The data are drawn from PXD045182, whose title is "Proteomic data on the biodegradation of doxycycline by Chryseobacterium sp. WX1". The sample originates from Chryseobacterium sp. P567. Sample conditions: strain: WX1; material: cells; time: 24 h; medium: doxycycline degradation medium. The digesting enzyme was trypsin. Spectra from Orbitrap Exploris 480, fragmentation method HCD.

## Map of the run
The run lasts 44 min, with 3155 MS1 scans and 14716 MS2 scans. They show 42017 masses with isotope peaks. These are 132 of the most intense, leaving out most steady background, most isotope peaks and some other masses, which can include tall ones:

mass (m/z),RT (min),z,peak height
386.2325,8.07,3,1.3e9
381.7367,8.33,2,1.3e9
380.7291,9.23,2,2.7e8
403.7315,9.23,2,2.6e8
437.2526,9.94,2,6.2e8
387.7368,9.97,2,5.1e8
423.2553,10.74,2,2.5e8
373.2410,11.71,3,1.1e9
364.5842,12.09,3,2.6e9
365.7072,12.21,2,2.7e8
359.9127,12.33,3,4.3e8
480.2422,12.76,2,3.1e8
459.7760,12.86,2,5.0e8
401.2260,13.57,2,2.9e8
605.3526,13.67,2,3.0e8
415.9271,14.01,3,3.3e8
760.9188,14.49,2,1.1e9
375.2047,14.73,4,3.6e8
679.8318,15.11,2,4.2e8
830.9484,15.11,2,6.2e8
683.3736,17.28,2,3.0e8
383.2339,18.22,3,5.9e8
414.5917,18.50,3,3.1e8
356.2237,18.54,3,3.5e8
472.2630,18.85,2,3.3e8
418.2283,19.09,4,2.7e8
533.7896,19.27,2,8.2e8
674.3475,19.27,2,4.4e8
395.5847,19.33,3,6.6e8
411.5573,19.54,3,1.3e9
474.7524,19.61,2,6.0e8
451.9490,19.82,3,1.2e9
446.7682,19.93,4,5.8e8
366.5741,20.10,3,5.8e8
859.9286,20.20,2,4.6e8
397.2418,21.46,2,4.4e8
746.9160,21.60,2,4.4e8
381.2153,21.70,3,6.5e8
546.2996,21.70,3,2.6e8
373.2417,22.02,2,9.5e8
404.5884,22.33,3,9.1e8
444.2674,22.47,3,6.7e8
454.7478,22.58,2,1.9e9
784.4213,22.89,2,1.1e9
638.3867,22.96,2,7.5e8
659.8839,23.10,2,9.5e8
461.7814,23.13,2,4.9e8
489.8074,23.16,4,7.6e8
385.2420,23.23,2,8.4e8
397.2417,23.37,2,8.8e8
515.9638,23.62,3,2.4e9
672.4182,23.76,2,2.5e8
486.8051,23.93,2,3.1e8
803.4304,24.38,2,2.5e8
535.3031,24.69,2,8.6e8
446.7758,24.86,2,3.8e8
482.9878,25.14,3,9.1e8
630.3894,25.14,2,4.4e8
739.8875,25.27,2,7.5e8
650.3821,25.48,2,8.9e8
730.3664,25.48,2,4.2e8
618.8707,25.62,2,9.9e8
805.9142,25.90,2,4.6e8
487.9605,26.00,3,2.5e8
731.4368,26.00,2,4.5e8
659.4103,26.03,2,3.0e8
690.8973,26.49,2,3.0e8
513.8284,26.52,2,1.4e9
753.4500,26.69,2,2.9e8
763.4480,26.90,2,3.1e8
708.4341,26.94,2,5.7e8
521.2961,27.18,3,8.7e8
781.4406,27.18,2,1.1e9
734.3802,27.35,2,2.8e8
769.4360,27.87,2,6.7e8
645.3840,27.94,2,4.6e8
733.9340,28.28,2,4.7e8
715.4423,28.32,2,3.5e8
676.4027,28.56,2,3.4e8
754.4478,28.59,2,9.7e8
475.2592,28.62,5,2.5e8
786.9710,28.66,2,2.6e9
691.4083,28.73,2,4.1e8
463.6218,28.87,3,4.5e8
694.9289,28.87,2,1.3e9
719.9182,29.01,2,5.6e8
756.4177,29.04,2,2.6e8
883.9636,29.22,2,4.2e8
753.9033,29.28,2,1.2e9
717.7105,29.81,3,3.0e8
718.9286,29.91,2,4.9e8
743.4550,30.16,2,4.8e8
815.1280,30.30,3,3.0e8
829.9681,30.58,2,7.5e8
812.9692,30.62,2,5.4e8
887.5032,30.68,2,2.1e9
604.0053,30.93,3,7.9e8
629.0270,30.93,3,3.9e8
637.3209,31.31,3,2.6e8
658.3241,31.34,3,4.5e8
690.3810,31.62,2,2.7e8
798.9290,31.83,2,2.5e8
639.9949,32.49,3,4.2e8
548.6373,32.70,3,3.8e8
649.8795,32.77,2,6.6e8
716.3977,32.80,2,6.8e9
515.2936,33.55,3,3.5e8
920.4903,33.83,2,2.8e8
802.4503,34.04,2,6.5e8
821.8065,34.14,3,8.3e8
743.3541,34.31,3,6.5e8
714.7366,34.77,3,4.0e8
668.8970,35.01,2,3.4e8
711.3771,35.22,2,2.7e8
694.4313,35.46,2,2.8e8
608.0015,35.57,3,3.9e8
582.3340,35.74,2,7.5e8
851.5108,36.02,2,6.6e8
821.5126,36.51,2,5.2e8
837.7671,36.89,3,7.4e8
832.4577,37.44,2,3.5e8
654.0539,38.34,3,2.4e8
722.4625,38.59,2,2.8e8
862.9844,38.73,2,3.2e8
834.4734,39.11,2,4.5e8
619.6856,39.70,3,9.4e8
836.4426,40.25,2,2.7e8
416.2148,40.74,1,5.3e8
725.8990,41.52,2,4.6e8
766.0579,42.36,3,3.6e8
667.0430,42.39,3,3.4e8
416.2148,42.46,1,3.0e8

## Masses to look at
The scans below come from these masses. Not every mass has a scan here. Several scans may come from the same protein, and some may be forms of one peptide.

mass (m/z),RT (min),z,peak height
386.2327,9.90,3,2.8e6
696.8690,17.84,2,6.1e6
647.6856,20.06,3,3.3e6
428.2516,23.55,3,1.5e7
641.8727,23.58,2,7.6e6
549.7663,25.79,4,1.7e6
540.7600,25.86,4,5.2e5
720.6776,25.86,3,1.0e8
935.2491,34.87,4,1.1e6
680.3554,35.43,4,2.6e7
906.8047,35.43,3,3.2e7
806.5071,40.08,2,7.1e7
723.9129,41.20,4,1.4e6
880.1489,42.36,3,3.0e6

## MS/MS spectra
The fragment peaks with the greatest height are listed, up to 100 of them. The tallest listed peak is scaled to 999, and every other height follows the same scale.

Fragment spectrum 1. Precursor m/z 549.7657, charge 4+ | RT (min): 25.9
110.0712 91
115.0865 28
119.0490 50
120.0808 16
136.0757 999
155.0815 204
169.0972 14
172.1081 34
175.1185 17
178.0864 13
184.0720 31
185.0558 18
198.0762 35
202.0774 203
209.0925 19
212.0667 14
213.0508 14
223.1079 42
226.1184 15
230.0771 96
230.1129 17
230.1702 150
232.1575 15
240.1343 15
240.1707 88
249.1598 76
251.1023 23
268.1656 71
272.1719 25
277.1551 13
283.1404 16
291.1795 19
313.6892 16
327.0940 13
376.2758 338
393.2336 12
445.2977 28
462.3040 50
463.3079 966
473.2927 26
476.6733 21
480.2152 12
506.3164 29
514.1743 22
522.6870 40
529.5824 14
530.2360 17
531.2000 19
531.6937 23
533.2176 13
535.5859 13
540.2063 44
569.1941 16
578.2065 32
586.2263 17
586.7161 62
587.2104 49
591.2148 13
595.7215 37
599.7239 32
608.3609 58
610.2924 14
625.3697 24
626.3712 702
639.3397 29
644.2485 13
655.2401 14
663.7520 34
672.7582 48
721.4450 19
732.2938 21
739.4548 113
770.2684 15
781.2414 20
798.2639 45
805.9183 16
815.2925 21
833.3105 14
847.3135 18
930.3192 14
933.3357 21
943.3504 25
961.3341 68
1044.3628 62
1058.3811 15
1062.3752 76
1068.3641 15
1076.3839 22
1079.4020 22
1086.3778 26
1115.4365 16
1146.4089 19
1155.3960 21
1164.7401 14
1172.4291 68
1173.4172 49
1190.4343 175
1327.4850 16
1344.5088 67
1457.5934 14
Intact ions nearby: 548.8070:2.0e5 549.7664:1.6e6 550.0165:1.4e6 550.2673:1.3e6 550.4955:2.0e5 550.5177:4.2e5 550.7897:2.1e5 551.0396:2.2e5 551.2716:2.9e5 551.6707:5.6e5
Explained peaks:
* 110.0712 = imm. H
* 136.0757 = imm. Y
* 155.0815 = internal PG
* 212.0667 = b2-18
* 213.0508 = b2-17
* 223.1079 = internal YS-28
* 226.1184 = internal QP
* 230.0771 = b2
* 230.1129 = internal TQ
* 230.1702 = whole tag
* 232.1575 = y2^2
* 249.1598 = internal LY-28
* 251.1023 = internal YS
* 268.1656 = internal PGL
* 277.1551 = internal LY
* 283.1404 = internal QPG
* 313.6892 = y3^2
* 327.0940 = b3-17
* 376.2758 = y1
* 445.2977 = y2-18
* 463.3079 = y2
* 522.6870 = b9-18^2
* 530.2360 = internal HYTQ
* 531.6937 = b9^2
* 586.7161 = b10-18^2
* 587.2104 = b10-17^2
* 595.7215 = b10^2
* 608.3609 = y3-18
* 626.3712 = y3
* 644.2485 = b11^2
* 663.7520 = b12-18^2
* 672.7582 = b12^2
* 721.4450 = y4-18
* 739.4548 = y4
* 770.2684 = a7
* 781.2414 = b7-17
* 798.2639 = b7
* 933.3357 = a8
* 961.3341 = b8
* 1044.3628 = b9-18
* 1062.3752 = b9
* 1172.4291 = b10-18
* 1173.4172 = b10-17
* 1190.4343 = b10
* 1327.4850 = b12-17
* 1344.5088 = b12
* 1457.5934 = b13
Best match: NDNDSDHYTQPGLLYSK[TMT6plex] - almost certain

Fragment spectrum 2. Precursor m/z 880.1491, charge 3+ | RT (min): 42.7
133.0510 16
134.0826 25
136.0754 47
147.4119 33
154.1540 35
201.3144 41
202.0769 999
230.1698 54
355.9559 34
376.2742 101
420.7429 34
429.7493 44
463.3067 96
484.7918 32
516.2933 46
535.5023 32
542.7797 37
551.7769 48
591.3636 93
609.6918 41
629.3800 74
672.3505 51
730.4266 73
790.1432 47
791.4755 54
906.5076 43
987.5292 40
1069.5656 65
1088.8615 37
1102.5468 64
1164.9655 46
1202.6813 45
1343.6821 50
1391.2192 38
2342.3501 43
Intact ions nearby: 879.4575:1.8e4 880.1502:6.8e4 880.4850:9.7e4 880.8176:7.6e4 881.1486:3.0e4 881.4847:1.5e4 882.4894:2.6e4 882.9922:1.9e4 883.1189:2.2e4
Explained peaks:
* 136.0754 = imm. Y
* 230.1698 = whole tag
* 376.2742 = y1
* 463.3067 = y2
* 516.2933 = b3
* 591.3636 = y3
* 629.3800 = b4
* 730.4266 = b5
* 791.4755 = y5
* 906.5076 = y6
* 987.5292 = b7
* 1069.5656 = y7
* 1102.5468 = b8
* 1343.6821 = b11
Best match: [TMT6plex]-ATNLTQEDLAGILYDSLQSK[TMT6plex] - almost certain

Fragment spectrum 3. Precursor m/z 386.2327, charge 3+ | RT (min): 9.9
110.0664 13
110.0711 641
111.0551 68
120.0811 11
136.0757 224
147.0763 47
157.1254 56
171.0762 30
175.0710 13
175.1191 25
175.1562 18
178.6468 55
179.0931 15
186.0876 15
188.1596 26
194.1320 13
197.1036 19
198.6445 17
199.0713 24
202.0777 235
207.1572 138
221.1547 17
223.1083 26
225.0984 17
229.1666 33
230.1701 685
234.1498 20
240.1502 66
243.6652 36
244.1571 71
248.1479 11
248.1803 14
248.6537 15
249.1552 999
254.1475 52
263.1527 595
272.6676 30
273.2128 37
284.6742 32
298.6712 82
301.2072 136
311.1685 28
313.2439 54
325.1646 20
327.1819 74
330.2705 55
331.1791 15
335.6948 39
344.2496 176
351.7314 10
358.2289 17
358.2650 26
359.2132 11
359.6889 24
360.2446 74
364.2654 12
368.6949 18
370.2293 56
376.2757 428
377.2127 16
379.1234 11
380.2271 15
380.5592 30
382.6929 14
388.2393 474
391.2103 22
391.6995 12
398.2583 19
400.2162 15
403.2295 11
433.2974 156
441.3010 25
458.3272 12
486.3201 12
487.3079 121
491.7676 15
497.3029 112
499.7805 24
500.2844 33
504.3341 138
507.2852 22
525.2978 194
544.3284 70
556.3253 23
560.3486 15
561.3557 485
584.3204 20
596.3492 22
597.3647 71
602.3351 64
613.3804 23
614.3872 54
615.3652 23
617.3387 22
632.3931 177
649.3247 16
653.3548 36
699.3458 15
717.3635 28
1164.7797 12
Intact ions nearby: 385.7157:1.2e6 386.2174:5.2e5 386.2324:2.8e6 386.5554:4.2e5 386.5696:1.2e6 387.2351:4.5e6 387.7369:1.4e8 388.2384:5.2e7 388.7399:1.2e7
Explained peaks:
* 110.0711 = imm. H
* 186.0876 = internal GQ
* 197.1036 = internal SH-28
* 225.0984 = internal SH
* 230.1701 = whole tag
* 244.1571 = y2-17^2
* 254.1475 = b3-18^2
* 263.1527 = b3^2
* 272.6676 = y3-17^2
* 273.2128 = a1
* 298.6712 = b4^2
* 301.2072 = b1
* 327.1819 = b5^2
* 358.2650 = y1-18
* 360.2446 = a2
* 370.2293 = b2-18
* 376.2757 = y1
* 380.2271 = precursor-18^3
* 380.5592 = precursor-17^3
* 388.2393 = b2
* 391.2103 = b6^2
* 486.3201 = y2-18
* 487.3079 = y2-17
* 497.3029 = a3
* 504.3341 = y2
* 507.2852 = b3-18
* 525.2978 = b3
* 544.3284 = y3-17
* 561.3557 = y3
* 615.3652 = y4-17
* 632.3931 = y4
* 653.3548 = b5
Best match: [TMT6plex]-ASHAGQK[TMT6plex] - almost certain

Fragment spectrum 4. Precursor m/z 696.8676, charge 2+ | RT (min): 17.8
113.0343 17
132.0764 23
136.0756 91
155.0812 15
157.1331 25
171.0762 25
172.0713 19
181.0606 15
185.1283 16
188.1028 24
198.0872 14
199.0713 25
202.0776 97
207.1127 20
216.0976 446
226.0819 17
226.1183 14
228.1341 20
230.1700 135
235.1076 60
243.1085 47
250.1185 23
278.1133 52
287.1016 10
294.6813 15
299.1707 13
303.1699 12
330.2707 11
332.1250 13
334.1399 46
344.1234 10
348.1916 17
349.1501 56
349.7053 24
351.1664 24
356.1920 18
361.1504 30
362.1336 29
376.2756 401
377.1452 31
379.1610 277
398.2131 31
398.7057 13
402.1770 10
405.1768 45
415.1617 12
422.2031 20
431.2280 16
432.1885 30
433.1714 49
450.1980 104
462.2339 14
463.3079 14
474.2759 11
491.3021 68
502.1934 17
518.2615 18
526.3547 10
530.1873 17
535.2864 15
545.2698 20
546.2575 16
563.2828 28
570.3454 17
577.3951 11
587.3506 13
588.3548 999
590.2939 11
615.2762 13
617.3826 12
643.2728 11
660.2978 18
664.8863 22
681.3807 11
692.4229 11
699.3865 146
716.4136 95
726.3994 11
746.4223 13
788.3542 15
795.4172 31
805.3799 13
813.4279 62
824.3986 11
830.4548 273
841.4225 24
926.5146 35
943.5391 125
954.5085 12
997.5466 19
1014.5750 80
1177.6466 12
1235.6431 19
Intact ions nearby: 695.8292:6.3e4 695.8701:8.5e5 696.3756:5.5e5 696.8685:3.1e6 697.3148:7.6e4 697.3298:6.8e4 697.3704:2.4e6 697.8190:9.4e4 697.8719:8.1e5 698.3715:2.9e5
Explained peaks:
* 136.0756 = imm. Y
* 157.1331 = internal AL-28
* 185.1283 = internal AL
* 188.1028 = a2
* 198.0872 = b2-18
* 199.0713 = b2-17
* 207.1127 = internal YA-28
* 216.0976 = b2
* 226.1183 = internal QP
* 228.1341 = internal LN
* 230.1700 = whole tag
* 235.1076 = internal YA
* 243.1085 = internal NQ
* 250.1185 = internal NY-28
* 278.1133 = internal NY
* 299.1707 = internal ALN
* 348.1916 = internal YAL
* 349.1501 = internal NYA
* 351.1664 = a3
* 356.1920 = internal LNQ
* 361.1504 = b3-18
* 362.1336 = b3-17
* 376.2756 = y1
* 379.1610 = b3
* 422.2031 = a4
* 432.1885 = b4-18
* 433.1714 = b4-17
* 450.1980 = b4
* 462.2339 = internal NYAL
* 474.2759 = y2-17
* 491.3021 = y2
* 535.2864 = a5
* 545.2698 = b5-18
* 546.2575 = b5-17
* 563.2828 = b5
* 570.3454 = y3-18
* 588.3548 = y3
* 660.2978 = b6-17
* 699.3865 = y4-17
* 716.4136 = y4
* 788.3542 = b7-17
* 805.3799 = b7
* 813.4279 = y5-17
* 830.4548 = y5
* 926.5146 = y6-17
* 943.5391 = y6
* 997.5466 = y7-17
* 1014.5750 = y7
* 1177.6466 = y8
Best match: TNYALNQPDK[TMT6plex] - almost certain

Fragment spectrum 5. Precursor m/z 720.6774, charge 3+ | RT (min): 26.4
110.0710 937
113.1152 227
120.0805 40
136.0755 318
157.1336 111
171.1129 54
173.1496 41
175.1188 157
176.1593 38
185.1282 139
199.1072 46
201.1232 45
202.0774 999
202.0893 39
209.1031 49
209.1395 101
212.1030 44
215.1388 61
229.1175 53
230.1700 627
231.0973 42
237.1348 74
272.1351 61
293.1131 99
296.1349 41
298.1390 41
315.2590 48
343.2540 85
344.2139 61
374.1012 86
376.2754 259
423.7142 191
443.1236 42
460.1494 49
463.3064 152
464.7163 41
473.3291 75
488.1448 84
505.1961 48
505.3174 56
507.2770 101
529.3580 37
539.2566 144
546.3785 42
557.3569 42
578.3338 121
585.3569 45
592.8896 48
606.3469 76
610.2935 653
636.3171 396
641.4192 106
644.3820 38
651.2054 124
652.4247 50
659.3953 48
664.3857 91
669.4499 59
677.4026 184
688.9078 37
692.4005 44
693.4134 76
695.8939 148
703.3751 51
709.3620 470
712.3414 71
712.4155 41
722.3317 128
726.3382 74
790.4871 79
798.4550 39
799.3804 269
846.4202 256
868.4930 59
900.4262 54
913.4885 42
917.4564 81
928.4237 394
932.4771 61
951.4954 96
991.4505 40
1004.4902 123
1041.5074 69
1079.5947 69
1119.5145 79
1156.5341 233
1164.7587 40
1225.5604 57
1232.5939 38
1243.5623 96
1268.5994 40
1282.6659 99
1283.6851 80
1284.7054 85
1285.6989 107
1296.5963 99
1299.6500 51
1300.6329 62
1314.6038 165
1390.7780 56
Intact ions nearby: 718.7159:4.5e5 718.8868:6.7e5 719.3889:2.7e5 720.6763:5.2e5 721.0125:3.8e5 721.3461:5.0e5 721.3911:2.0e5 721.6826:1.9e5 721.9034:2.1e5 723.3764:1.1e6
Explained peaks:
* 110.0710 = imm. H
* 136.0755 = imm. Y
* 171.1129 = internal VA
* 175.1188 = y1
* 201.1232 = internal LD-28
* 209.1031 = internal AH
* 209.1395 = internal HV-28
* 229.1175 = internal LD
* 230.1700 = whole tag
* 237.1348 = internal HV
* 272.1351 = y2-17
* 293.1131 = internal YE
* 296.1349 = internal SAH
* 344.2139 = b1
* 423.7142 = y7^2
* 507.2770 = b2
* 539.2566 = y4
* 610.2935 = y5
* 636.3171 = b3
* 709.3620 = y6
* 726.3382 = b10^2
* 799.3804 = b4
* 846.4202 = y7
* 900.4262 = y8-17
* 917.4564 = y8
* 928.4237 = b5
* 1004.4902 = y9
* 1041.5074 = b6
* 1119.5145 = y10
* 1156.5341 = b7
* 1225.5604 = b8-18
* 1232.5939 = y11
* 1243.5623 = b8
* 1296.5963 = b9-18
* 1314.6038 = b9
Best match: [TMT6plex]-NYEYELDSAHVASYNR - almost certain

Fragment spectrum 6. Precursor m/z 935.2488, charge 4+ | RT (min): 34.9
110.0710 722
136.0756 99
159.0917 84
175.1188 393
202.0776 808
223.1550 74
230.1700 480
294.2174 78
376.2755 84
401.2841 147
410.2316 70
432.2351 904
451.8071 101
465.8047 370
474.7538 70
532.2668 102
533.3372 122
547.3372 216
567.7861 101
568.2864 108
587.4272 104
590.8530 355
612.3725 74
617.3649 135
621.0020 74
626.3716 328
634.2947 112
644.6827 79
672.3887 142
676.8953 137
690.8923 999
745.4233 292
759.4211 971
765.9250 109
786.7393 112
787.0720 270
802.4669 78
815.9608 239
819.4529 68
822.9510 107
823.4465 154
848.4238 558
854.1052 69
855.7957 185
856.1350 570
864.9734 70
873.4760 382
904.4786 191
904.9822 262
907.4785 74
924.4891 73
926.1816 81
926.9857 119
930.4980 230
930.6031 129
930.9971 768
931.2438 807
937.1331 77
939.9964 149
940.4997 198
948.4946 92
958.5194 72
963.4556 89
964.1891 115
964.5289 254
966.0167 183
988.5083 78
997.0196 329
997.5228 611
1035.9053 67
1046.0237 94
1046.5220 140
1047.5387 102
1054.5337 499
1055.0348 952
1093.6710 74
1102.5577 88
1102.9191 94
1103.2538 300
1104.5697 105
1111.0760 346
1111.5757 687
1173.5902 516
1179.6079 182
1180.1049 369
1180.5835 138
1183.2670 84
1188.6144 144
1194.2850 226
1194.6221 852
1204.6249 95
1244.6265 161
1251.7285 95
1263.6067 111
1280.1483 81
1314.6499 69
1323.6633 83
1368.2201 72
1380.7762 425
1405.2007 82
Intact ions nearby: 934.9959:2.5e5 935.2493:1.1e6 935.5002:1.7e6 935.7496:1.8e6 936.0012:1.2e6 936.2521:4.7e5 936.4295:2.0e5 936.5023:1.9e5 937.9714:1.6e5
Explained peaks:
* 110.0710 = imm. H
* 136.0756 = imm. Y
* 159.0917 = imm. W
* 175.1188 = y1
* 230.1700 = whole tag
* 294.2174 = b1^2
* 401.2841 = b3^2
* 432.2351 = y3
* 465.8047 = b4^2
* 547.3372 = b5^2
* 587.4272 = b1
* 590.8530 = b6^2
* 617.3649 = b7-18^2
* 626.3716 = b7^2
* 634.2947 = y5
* 690.8923 = b8^2
* 759.4211 = b9^2
* 765.9250 = y11^2
* 786.7393 = y18^3
* 787.0720 = y18^3 M+1
* 815.9608 = b10^2
* 822.9510 = y12^2
* 823.4465 = y12^2 M+1
* 848.4238 = y7
* 855.7957 = b16^3
* 873.4760 = b11^2
* 904.4786 = y13^2
* 904.9822 = y13^2 M+1
* 930.4980 = b12^2
* 930.6031 = b4
* 930.9971 = precursor-17^4
* 931.2438 = precursor-17^4 M+1
* 939.9964 = y14^2
* 940.4997 = y14^2 M+1
* 963.4556 = y8
* 964.1891 = b19^3
* 964.5289 = b19^3 M+1
* 966.0167 = b13^2
* 988.5083 = y15-17^2
* 997.0196 = y15^2
* 997.5228 = y15^2 M+1
* 1046.0237 = y16-17^2
* 1046.5220 = y16-17^2 M+1
* 1047.5387 = b14^2
* 1054.5337 = y16^2
* 1055.0348 = y16^2 M+1
* 1093.6710 = b5
* 1102.5577 = y17-17^2
* 1102.9191 = b23^3
* 1103.2538 = b23^3 M+1
* 1104.5697 = b15^2
* 1111.0760 = y17^2
* 1111.5757 = y17^2 M+1
* 1173.5902 = y10
* 1179.6079 = y18^2
* 1180.1049 = y18^2 M+1
* 1188.6144 = b25^3
* 1251.7285 = b7
* 1314.6499 = y21-17^2
* 1380.7762 = b8
Best match: [TMT6plex]-K[TMT6plex]LTEYSAEHIDNAYNK[TMT6plex]PLDTISDWAR - almost certain

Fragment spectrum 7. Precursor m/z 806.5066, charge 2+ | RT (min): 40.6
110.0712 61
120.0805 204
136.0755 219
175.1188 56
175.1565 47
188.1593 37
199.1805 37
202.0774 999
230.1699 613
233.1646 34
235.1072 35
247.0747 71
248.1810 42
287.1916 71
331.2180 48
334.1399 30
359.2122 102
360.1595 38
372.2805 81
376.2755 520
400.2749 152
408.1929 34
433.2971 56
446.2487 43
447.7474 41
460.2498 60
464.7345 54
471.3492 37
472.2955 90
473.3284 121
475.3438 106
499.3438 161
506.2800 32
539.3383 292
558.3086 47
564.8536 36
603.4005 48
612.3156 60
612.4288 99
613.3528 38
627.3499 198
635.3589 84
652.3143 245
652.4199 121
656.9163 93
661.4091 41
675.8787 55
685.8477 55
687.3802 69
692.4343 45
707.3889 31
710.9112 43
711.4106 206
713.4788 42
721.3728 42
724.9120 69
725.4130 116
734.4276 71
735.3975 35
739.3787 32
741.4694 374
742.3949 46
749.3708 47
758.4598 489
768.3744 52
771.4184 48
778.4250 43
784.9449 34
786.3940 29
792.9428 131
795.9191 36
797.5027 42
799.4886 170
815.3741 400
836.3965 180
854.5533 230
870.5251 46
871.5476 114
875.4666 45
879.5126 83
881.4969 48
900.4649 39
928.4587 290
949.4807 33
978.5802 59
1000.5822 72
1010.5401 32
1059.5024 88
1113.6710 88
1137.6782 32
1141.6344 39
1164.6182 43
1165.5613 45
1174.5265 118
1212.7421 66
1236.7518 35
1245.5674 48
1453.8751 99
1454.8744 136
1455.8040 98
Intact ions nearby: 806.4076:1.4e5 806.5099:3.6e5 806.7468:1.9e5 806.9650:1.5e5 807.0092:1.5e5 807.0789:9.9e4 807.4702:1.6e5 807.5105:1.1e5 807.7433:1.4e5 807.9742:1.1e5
Explained peaks:
* 230.1699 = whole tag
* 287.1916 = b1
* 372.2805 = a2
* 376.2755 = y1
* 400.2749 = b2
* 471.3492 = a3
* 475.3438 = y2
* 499.3438 = b3
* 612.4288 = b4
* 661.4091 = y4
* 713.4788 = a5
* 741.4694 = b5
* 758.4598 = y5
* 797.5027 = precursor-18^2
* 854.5533 = b6
* 871.5476 = y6
* 1000.5822 = y7
* 1113.6710 = y8
* 1137.6782 = b9
* 1212.7421 = y9
Best match: [TMT6plex]-GIVLELPGEVK[TMT6plex] - almost certain

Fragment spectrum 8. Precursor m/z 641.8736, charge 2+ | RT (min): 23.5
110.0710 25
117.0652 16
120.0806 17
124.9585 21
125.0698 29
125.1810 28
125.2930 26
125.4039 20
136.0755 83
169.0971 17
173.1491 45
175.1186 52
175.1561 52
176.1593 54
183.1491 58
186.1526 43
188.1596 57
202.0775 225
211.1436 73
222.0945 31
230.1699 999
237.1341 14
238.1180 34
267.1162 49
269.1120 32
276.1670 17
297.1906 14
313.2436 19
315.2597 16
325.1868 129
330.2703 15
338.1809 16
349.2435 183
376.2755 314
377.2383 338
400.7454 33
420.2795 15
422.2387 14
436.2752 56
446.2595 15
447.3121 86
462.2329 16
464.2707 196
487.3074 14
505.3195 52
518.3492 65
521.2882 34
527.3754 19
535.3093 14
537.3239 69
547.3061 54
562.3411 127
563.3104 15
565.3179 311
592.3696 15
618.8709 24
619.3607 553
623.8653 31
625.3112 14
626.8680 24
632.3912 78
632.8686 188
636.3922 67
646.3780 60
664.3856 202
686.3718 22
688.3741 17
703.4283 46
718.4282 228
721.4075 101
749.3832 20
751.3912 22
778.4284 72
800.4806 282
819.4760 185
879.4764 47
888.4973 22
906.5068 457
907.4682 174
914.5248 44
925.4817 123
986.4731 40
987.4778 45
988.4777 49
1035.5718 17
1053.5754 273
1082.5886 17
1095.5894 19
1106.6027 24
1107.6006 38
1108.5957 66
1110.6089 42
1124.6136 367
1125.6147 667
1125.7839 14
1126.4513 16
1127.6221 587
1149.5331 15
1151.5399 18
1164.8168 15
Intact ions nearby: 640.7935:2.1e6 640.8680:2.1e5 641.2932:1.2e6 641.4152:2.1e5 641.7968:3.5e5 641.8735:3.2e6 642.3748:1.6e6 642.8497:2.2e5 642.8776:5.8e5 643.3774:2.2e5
Explained peaks:
* 120.0806 = imm. F
* 230.1699 = whole tag
* 349.2435 = a1
* 376.2755 = y1
* 377.2383 = b1
* 436.2752 = a2
* 446.2595 = b2-18
* 464.2707 = b2
* 487.3074 = y2-18
* 505.3195 = y2
* 537.3239 = a3
* 547.3061 = b3-18
* 562.3411 = y3
* 565.3179 = b3
* 619.3607 = y4
* 632.8686 = precursor-18^2
* 636.3922 = a4
* 646.3780 = b4-18
* 664.3856 = b4
* 718.4282 = y5
* 721.4075 = b5
* 778.4284 = b6
* 819.4760 = y6
* 879.4764 = a7
* 888.4973 = y7-18
* 906.5068 = y7
* 907.4682 = b7
Best match: [TMT6plex]-FSTVGGEK[TMT6plex] - almost certain

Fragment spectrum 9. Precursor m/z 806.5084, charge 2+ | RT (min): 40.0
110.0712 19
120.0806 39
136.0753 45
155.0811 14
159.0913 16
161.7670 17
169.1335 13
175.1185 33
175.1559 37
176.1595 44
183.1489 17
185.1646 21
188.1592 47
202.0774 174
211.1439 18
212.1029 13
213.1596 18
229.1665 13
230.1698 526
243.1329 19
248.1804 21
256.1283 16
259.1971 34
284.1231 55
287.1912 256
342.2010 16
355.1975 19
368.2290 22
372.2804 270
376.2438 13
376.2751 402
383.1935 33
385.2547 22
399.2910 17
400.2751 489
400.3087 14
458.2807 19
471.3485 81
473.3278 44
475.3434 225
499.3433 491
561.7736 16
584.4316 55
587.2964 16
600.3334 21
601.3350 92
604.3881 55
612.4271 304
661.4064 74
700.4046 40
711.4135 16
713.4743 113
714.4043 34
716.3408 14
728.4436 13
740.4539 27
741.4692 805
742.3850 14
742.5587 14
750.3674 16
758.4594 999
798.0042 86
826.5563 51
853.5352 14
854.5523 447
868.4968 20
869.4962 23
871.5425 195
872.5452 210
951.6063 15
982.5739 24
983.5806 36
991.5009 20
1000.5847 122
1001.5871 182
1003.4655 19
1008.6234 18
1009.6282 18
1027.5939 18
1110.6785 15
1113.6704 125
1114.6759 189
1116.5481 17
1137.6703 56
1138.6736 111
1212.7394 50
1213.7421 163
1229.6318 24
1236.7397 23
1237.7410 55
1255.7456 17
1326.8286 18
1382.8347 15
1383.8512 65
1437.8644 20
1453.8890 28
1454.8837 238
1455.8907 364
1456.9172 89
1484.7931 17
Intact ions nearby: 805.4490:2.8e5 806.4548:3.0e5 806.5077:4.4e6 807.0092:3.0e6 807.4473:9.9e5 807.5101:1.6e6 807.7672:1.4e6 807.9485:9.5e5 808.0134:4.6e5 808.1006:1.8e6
Same precursor as scan 7. Recurring here: scan 7's y1, y2, y4, y5, y6, y7, y8 and y9.
Explained peaks:
* 155.0811 = internal PG
* 183.1489 = internal LP-28
* 185.1646 = internal IV-28
* 211.1439 = internal LP
* 213.1596 = internal IV
* 230.1698 = whole tag
* 243.1329 = internal LE
* 259.1971 = a1
* 284.1231 = internal PGE
* 287.1912 = b1
* 342.2010 = internal VLE
* 372.2804 = a2
* 376.2751 = y1
* 383.1935 = internal PGEV
* 400.2751 = b2
* 471.3485 = a3
* 475.3434 = y2
* 499.3433 = b3
* 584.4316 = a4
* 604.3881 = y3
* 612.4271 = b4
* 661.4064 = y4
* 713.4743 = a5
* 740.4539 = y5-18
* 741.4692 = b5
* 758.4594 = y5
* 826.5563 = a6
* 853.5352 = y6-18
* 854.5523 = b6
* 871.5425 = y6
* 872.5452 = y6 M+1
* 951.6063 = b7
* 982.5739 = y7-18
* 1000.5847 = y7
* 1008.6234 = b8
* 1009.6282 = b8 M+1
* 1113.6704 = y8
* 1137.6703 = b9
* 1212.7394 = y9
* 1236.7397 = b10
Best match: [TMT6plex]-GIVLELPGEVK[TMT6plex] - almost certain

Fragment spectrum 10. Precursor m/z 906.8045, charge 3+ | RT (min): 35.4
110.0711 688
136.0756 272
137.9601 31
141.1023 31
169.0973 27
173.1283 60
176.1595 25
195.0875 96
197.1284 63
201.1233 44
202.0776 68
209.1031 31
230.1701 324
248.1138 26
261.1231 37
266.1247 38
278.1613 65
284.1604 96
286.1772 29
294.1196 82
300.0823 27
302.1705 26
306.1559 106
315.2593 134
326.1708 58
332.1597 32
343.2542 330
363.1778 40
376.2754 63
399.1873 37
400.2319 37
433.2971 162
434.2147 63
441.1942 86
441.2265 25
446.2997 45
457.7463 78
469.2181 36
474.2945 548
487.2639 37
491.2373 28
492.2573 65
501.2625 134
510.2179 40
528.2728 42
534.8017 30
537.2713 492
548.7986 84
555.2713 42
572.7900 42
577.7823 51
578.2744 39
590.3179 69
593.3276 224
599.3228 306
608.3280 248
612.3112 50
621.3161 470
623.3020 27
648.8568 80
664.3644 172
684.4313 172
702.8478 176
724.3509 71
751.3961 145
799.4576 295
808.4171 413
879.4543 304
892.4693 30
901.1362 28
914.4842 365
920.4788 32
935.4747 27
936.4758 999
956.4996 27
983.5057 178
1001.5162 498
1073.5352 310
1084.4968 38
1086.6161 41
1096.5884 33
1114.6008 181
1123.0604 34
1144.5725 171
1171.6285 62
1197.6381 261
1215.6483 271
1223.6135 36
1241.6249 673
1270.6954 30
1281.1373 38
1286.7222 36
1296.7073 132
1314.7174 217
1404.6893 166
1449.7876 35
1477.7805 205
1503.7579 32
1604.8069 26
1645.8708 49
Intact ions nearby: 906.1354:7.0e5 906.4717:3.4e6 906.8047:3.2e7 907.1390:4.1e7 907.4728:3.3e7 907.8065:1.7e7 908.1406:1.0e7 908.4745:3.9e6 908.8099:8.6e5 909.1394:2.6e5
Explained peaks:
* 110.0711 = imm. H
* 136.0756 = imm. Y
* 141.1023 = internal PA-28
* 169.0973 = internal PA
* 173.1283 = internal SI-28
* 195.0875 = internal HG
* 201.1233 = internal SI
* 209.1031 = internal AH
* 230.1701 = whole tag
* 261.1231 = internal YP
* 266.1247 = internal AHG
* 284.1604 = internal SIT-18
* 302.1705 = internal SIT
* 306.1559 = internal PAH
* 315.2593 = a1
* 326.1708 = internal PLD
* 332.1597 = internal YPA
* 343.2542 = b1
* 363.1778 = internal PAHG
* 376.2754 = y1
* 433.2971 = y2
* 434.2147 = internal PAHGA
* 441.1942 = internal PLDD
* 446.2997 = a2
* 469.2181 = internal YPAH
* 474.2945 = b2
* 491.2373 = internal PAHGAG
* 537.2713 = y9^2
* 572.7900 = y10^2
* 593.3276 = y3
* 612.3112 = y11-18^2
* 621.3161 = y11^2
* 664.3644 = y4
* 684.4313 = b4
* 702.8478 = y12^2
* 751.3961 = y5
* 799.4576 = b5
* 808.4171 = y6
* 879.4543 = y7
* 901.1362 = precursor-17^3
* 914.4842 = b6
* 920.4788 = b15^2
* 936.4758 = y8
* 983.5057 = b7-18
* 1001.5162 = b7
* 1073.5352 = y9
* 1096.5884 = b8-18
* 1114.6008 = b8
* 1123.0604 = y20^2
* 1144.5725 = y10
* 1197.6381 = b9-18
* 1215.6483 = b9
* 1223.6135 = y11-18
* 1241.6249 = y11
* 1286.7222 = a10
* 1296.7073 = b10-18
* 1314.7174 = b10
* 1404.6893 = y12
* 1449.7876 = a11
* 1477.7805 = b11
* 1503.7579 = y13
* 1604.8069 = y14
* 1645.8708 = b13
Best match: [TMT6plex]-IMPLDDSITVYPAHGAGSAC[Carbamidomethyl]GK[TMT6plex] - almost certain

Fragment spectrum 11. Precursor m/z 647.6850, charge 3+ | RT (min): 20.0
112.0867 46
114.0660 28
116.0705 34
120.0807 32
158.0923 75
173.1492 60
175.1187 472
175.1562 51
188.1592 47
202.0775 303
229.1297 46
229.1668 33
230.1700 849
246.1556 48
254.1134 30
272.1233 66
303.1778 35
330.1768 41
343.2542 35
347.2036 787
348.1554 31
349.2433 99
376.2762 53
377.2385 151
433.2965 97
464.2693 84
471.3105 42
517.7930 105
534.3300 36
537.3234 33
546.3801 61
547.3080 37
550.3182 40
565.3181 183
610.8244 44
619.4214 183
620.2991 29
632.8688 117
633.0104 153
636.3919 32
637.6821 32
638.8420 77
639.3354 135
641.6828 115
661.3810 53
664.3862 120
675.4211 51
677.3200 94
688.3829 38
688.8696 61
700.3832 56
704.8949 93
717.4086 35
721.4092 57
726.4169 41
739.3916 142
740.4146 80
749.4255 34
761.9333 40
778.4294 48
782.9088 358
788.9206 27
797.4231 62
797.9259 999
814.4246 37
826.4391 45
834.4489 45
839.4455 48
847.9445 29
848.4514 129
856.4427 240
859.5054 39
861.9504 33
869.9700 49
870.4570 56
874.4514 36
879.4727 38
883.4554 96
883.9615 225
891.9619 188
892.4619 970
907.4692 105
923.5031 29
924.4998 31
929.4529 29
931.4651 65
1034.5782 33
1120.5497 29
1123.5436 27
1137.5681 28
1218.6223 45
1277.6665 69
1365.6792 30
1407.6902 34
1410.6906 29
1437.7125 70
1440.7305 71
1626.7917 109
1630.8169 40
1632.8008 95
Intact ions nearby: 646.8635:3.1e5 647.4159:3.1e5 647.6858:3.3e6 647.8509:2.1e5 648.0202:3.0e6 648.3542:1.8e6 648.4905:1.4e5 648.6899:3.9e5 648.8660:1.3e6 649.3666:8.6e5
Compared with scan 8, the neutral mass is about 658.30 Da heavier. The peaks in common include that scan's b1, b2, b3, b4, b5, b6 and b7. Shifted by that mass: scan 8's y1 to 1034.5782 (y8 here), y4 to 1277.6665 (y11 here).
Explained peaks:
* 112.0867 = imm. R-17
* 120.0807 = imm. F
* 158.0923 = y1-17
* 175.1187 = y1
* 229.1297 = y2-17
* 230.1700 = whole tag
* 246.1556 = y2
* 330.1768 = y3-17
* 347.2036 = y3
* 349.2433 = a1
* 377.2385 = b1
* 464.2693 = b2
* 517.7930 = y8^2
* 537.3234 = a3
* 547.3080 = b3-18
* 565.3181 = b3
* 610.8244 = y10^2
* 620.2991 = y6
* 632.8688 = b8^2
* 636.3919 = a4
* 639.3354 = y11^2
* 641.6828 = precursor-18^3
* 661.3810 = b9^2
* 664.3862 = b4
* 677.3200 = y7
* 688.8696 = y12^2
* 704.8949 = b10^2
* 721.4092 = b5
* 739.3916 = y13^2
* 740.4146 = b11^2
* 778.4294 = b6
* 782.9088 = y14^2
* 788.9206 = b12-18^2
* 797.9259 = b12^2
* 839.4455 = b13-18^2
* 848.4514 = b13^2
* 879.4727 = a7
* 883.9615 = b14^2
* 907.4692 = b7
* 1034.5782 = y8
* 1277.6665 = y11
Best match: [TMT6plex]-FSTVGGEK[TMT6plex]GSADTAR - almost certain

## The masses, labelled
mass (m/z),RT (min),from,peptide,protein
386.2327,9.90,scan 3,[TMT6plex]-ASHAGQK[TMT6plex],rplF
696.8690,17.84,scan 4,TNYALNQPDK[TMT6plex],MBL fold metallo-hydrolase (A0A411DP71) (or a close relative)
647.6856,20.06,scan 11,[TMT6plex]-FSTVGGEK[TMT6plex]GSADTAR,Catalase (A0A411DP06)
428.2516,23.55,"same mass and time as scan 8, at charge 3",[TMT6plex]-FSTVGGEK[TMT6plex],Catalase (A0A411DP06)
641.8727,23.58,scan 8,[TMT6plex]-FSTVGGEK[TMT6plex],Catalase (A0A411DP06)
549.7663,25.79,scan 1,NDNDSDHYTQPGLLYSK[TMT6plex],Catalase (A0A411DP06)
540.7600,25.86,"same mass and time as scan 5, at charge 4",[TMT6plex]-NYEYELDSAHVASYNR,Catalase (A0A411DP06)
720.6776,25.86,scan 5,[TMT6plex]-NYEYELDSAHVASYNR,Catalase (A0A411DP06)
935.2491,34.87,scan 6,[TMT6plex]-K[TMT6plex]LTEYSAEHIDNAYNK[TMT6plex]PLDTISDWAR,MBL fold metallo-hydrolase (A0A411DP71)
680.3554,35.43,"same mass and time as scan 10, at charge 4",[TMT6plex]-IMPLDDSITVYPAHGAGSAC[Carbamidomethyl]GK[TMT6plex],MBL fold metallo-hydrolase (A0A411DP71)
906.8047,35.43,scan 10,[TMT6plex]-IMPLDDSITVYPAHGAGSAC[Carbamidomethyl]GK[TMT6plex],MBL fold metallo-hydrolase (A0A411DP71)
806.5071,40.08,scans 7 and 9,[TMT6plex]-GIVLELPGEVK[TMT6plex],rplF
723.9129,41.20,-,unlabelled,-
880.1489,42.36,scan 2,[TMT6plex]-ATNLTQEDLAGILYDSLQSK[TMT6plex],MBL fold metallo-hydrolase (A0A411DP71)

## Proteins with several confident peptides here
- Scans 1, 5, 8 and 11: 4 peptides of Catalase (EU348_13065, A0A411DP06, Chryseobacterium indologenes). These scans cover residues 92-106 and 398-430 of its 495 residues.
- Scans 2, 4, 6 and 10: 4 peptides of MBL fold metallo-hydrolase (EU348_13680, A0A411DP71, Chryseobacterium indologenes). These scans cover residues 149-190, 206-215 and 383-408 of its 469 residues. 1 of the peptides could also come from a close relative.
- Scans 3, 7 and 9: 2 peptides of Large ribosomal subunit protein uL6 (rplF, A0A1Z3W7M0, Chryseobacterium indologenes). These scans cover residues 96-102 and 112-122 of its 181 residues.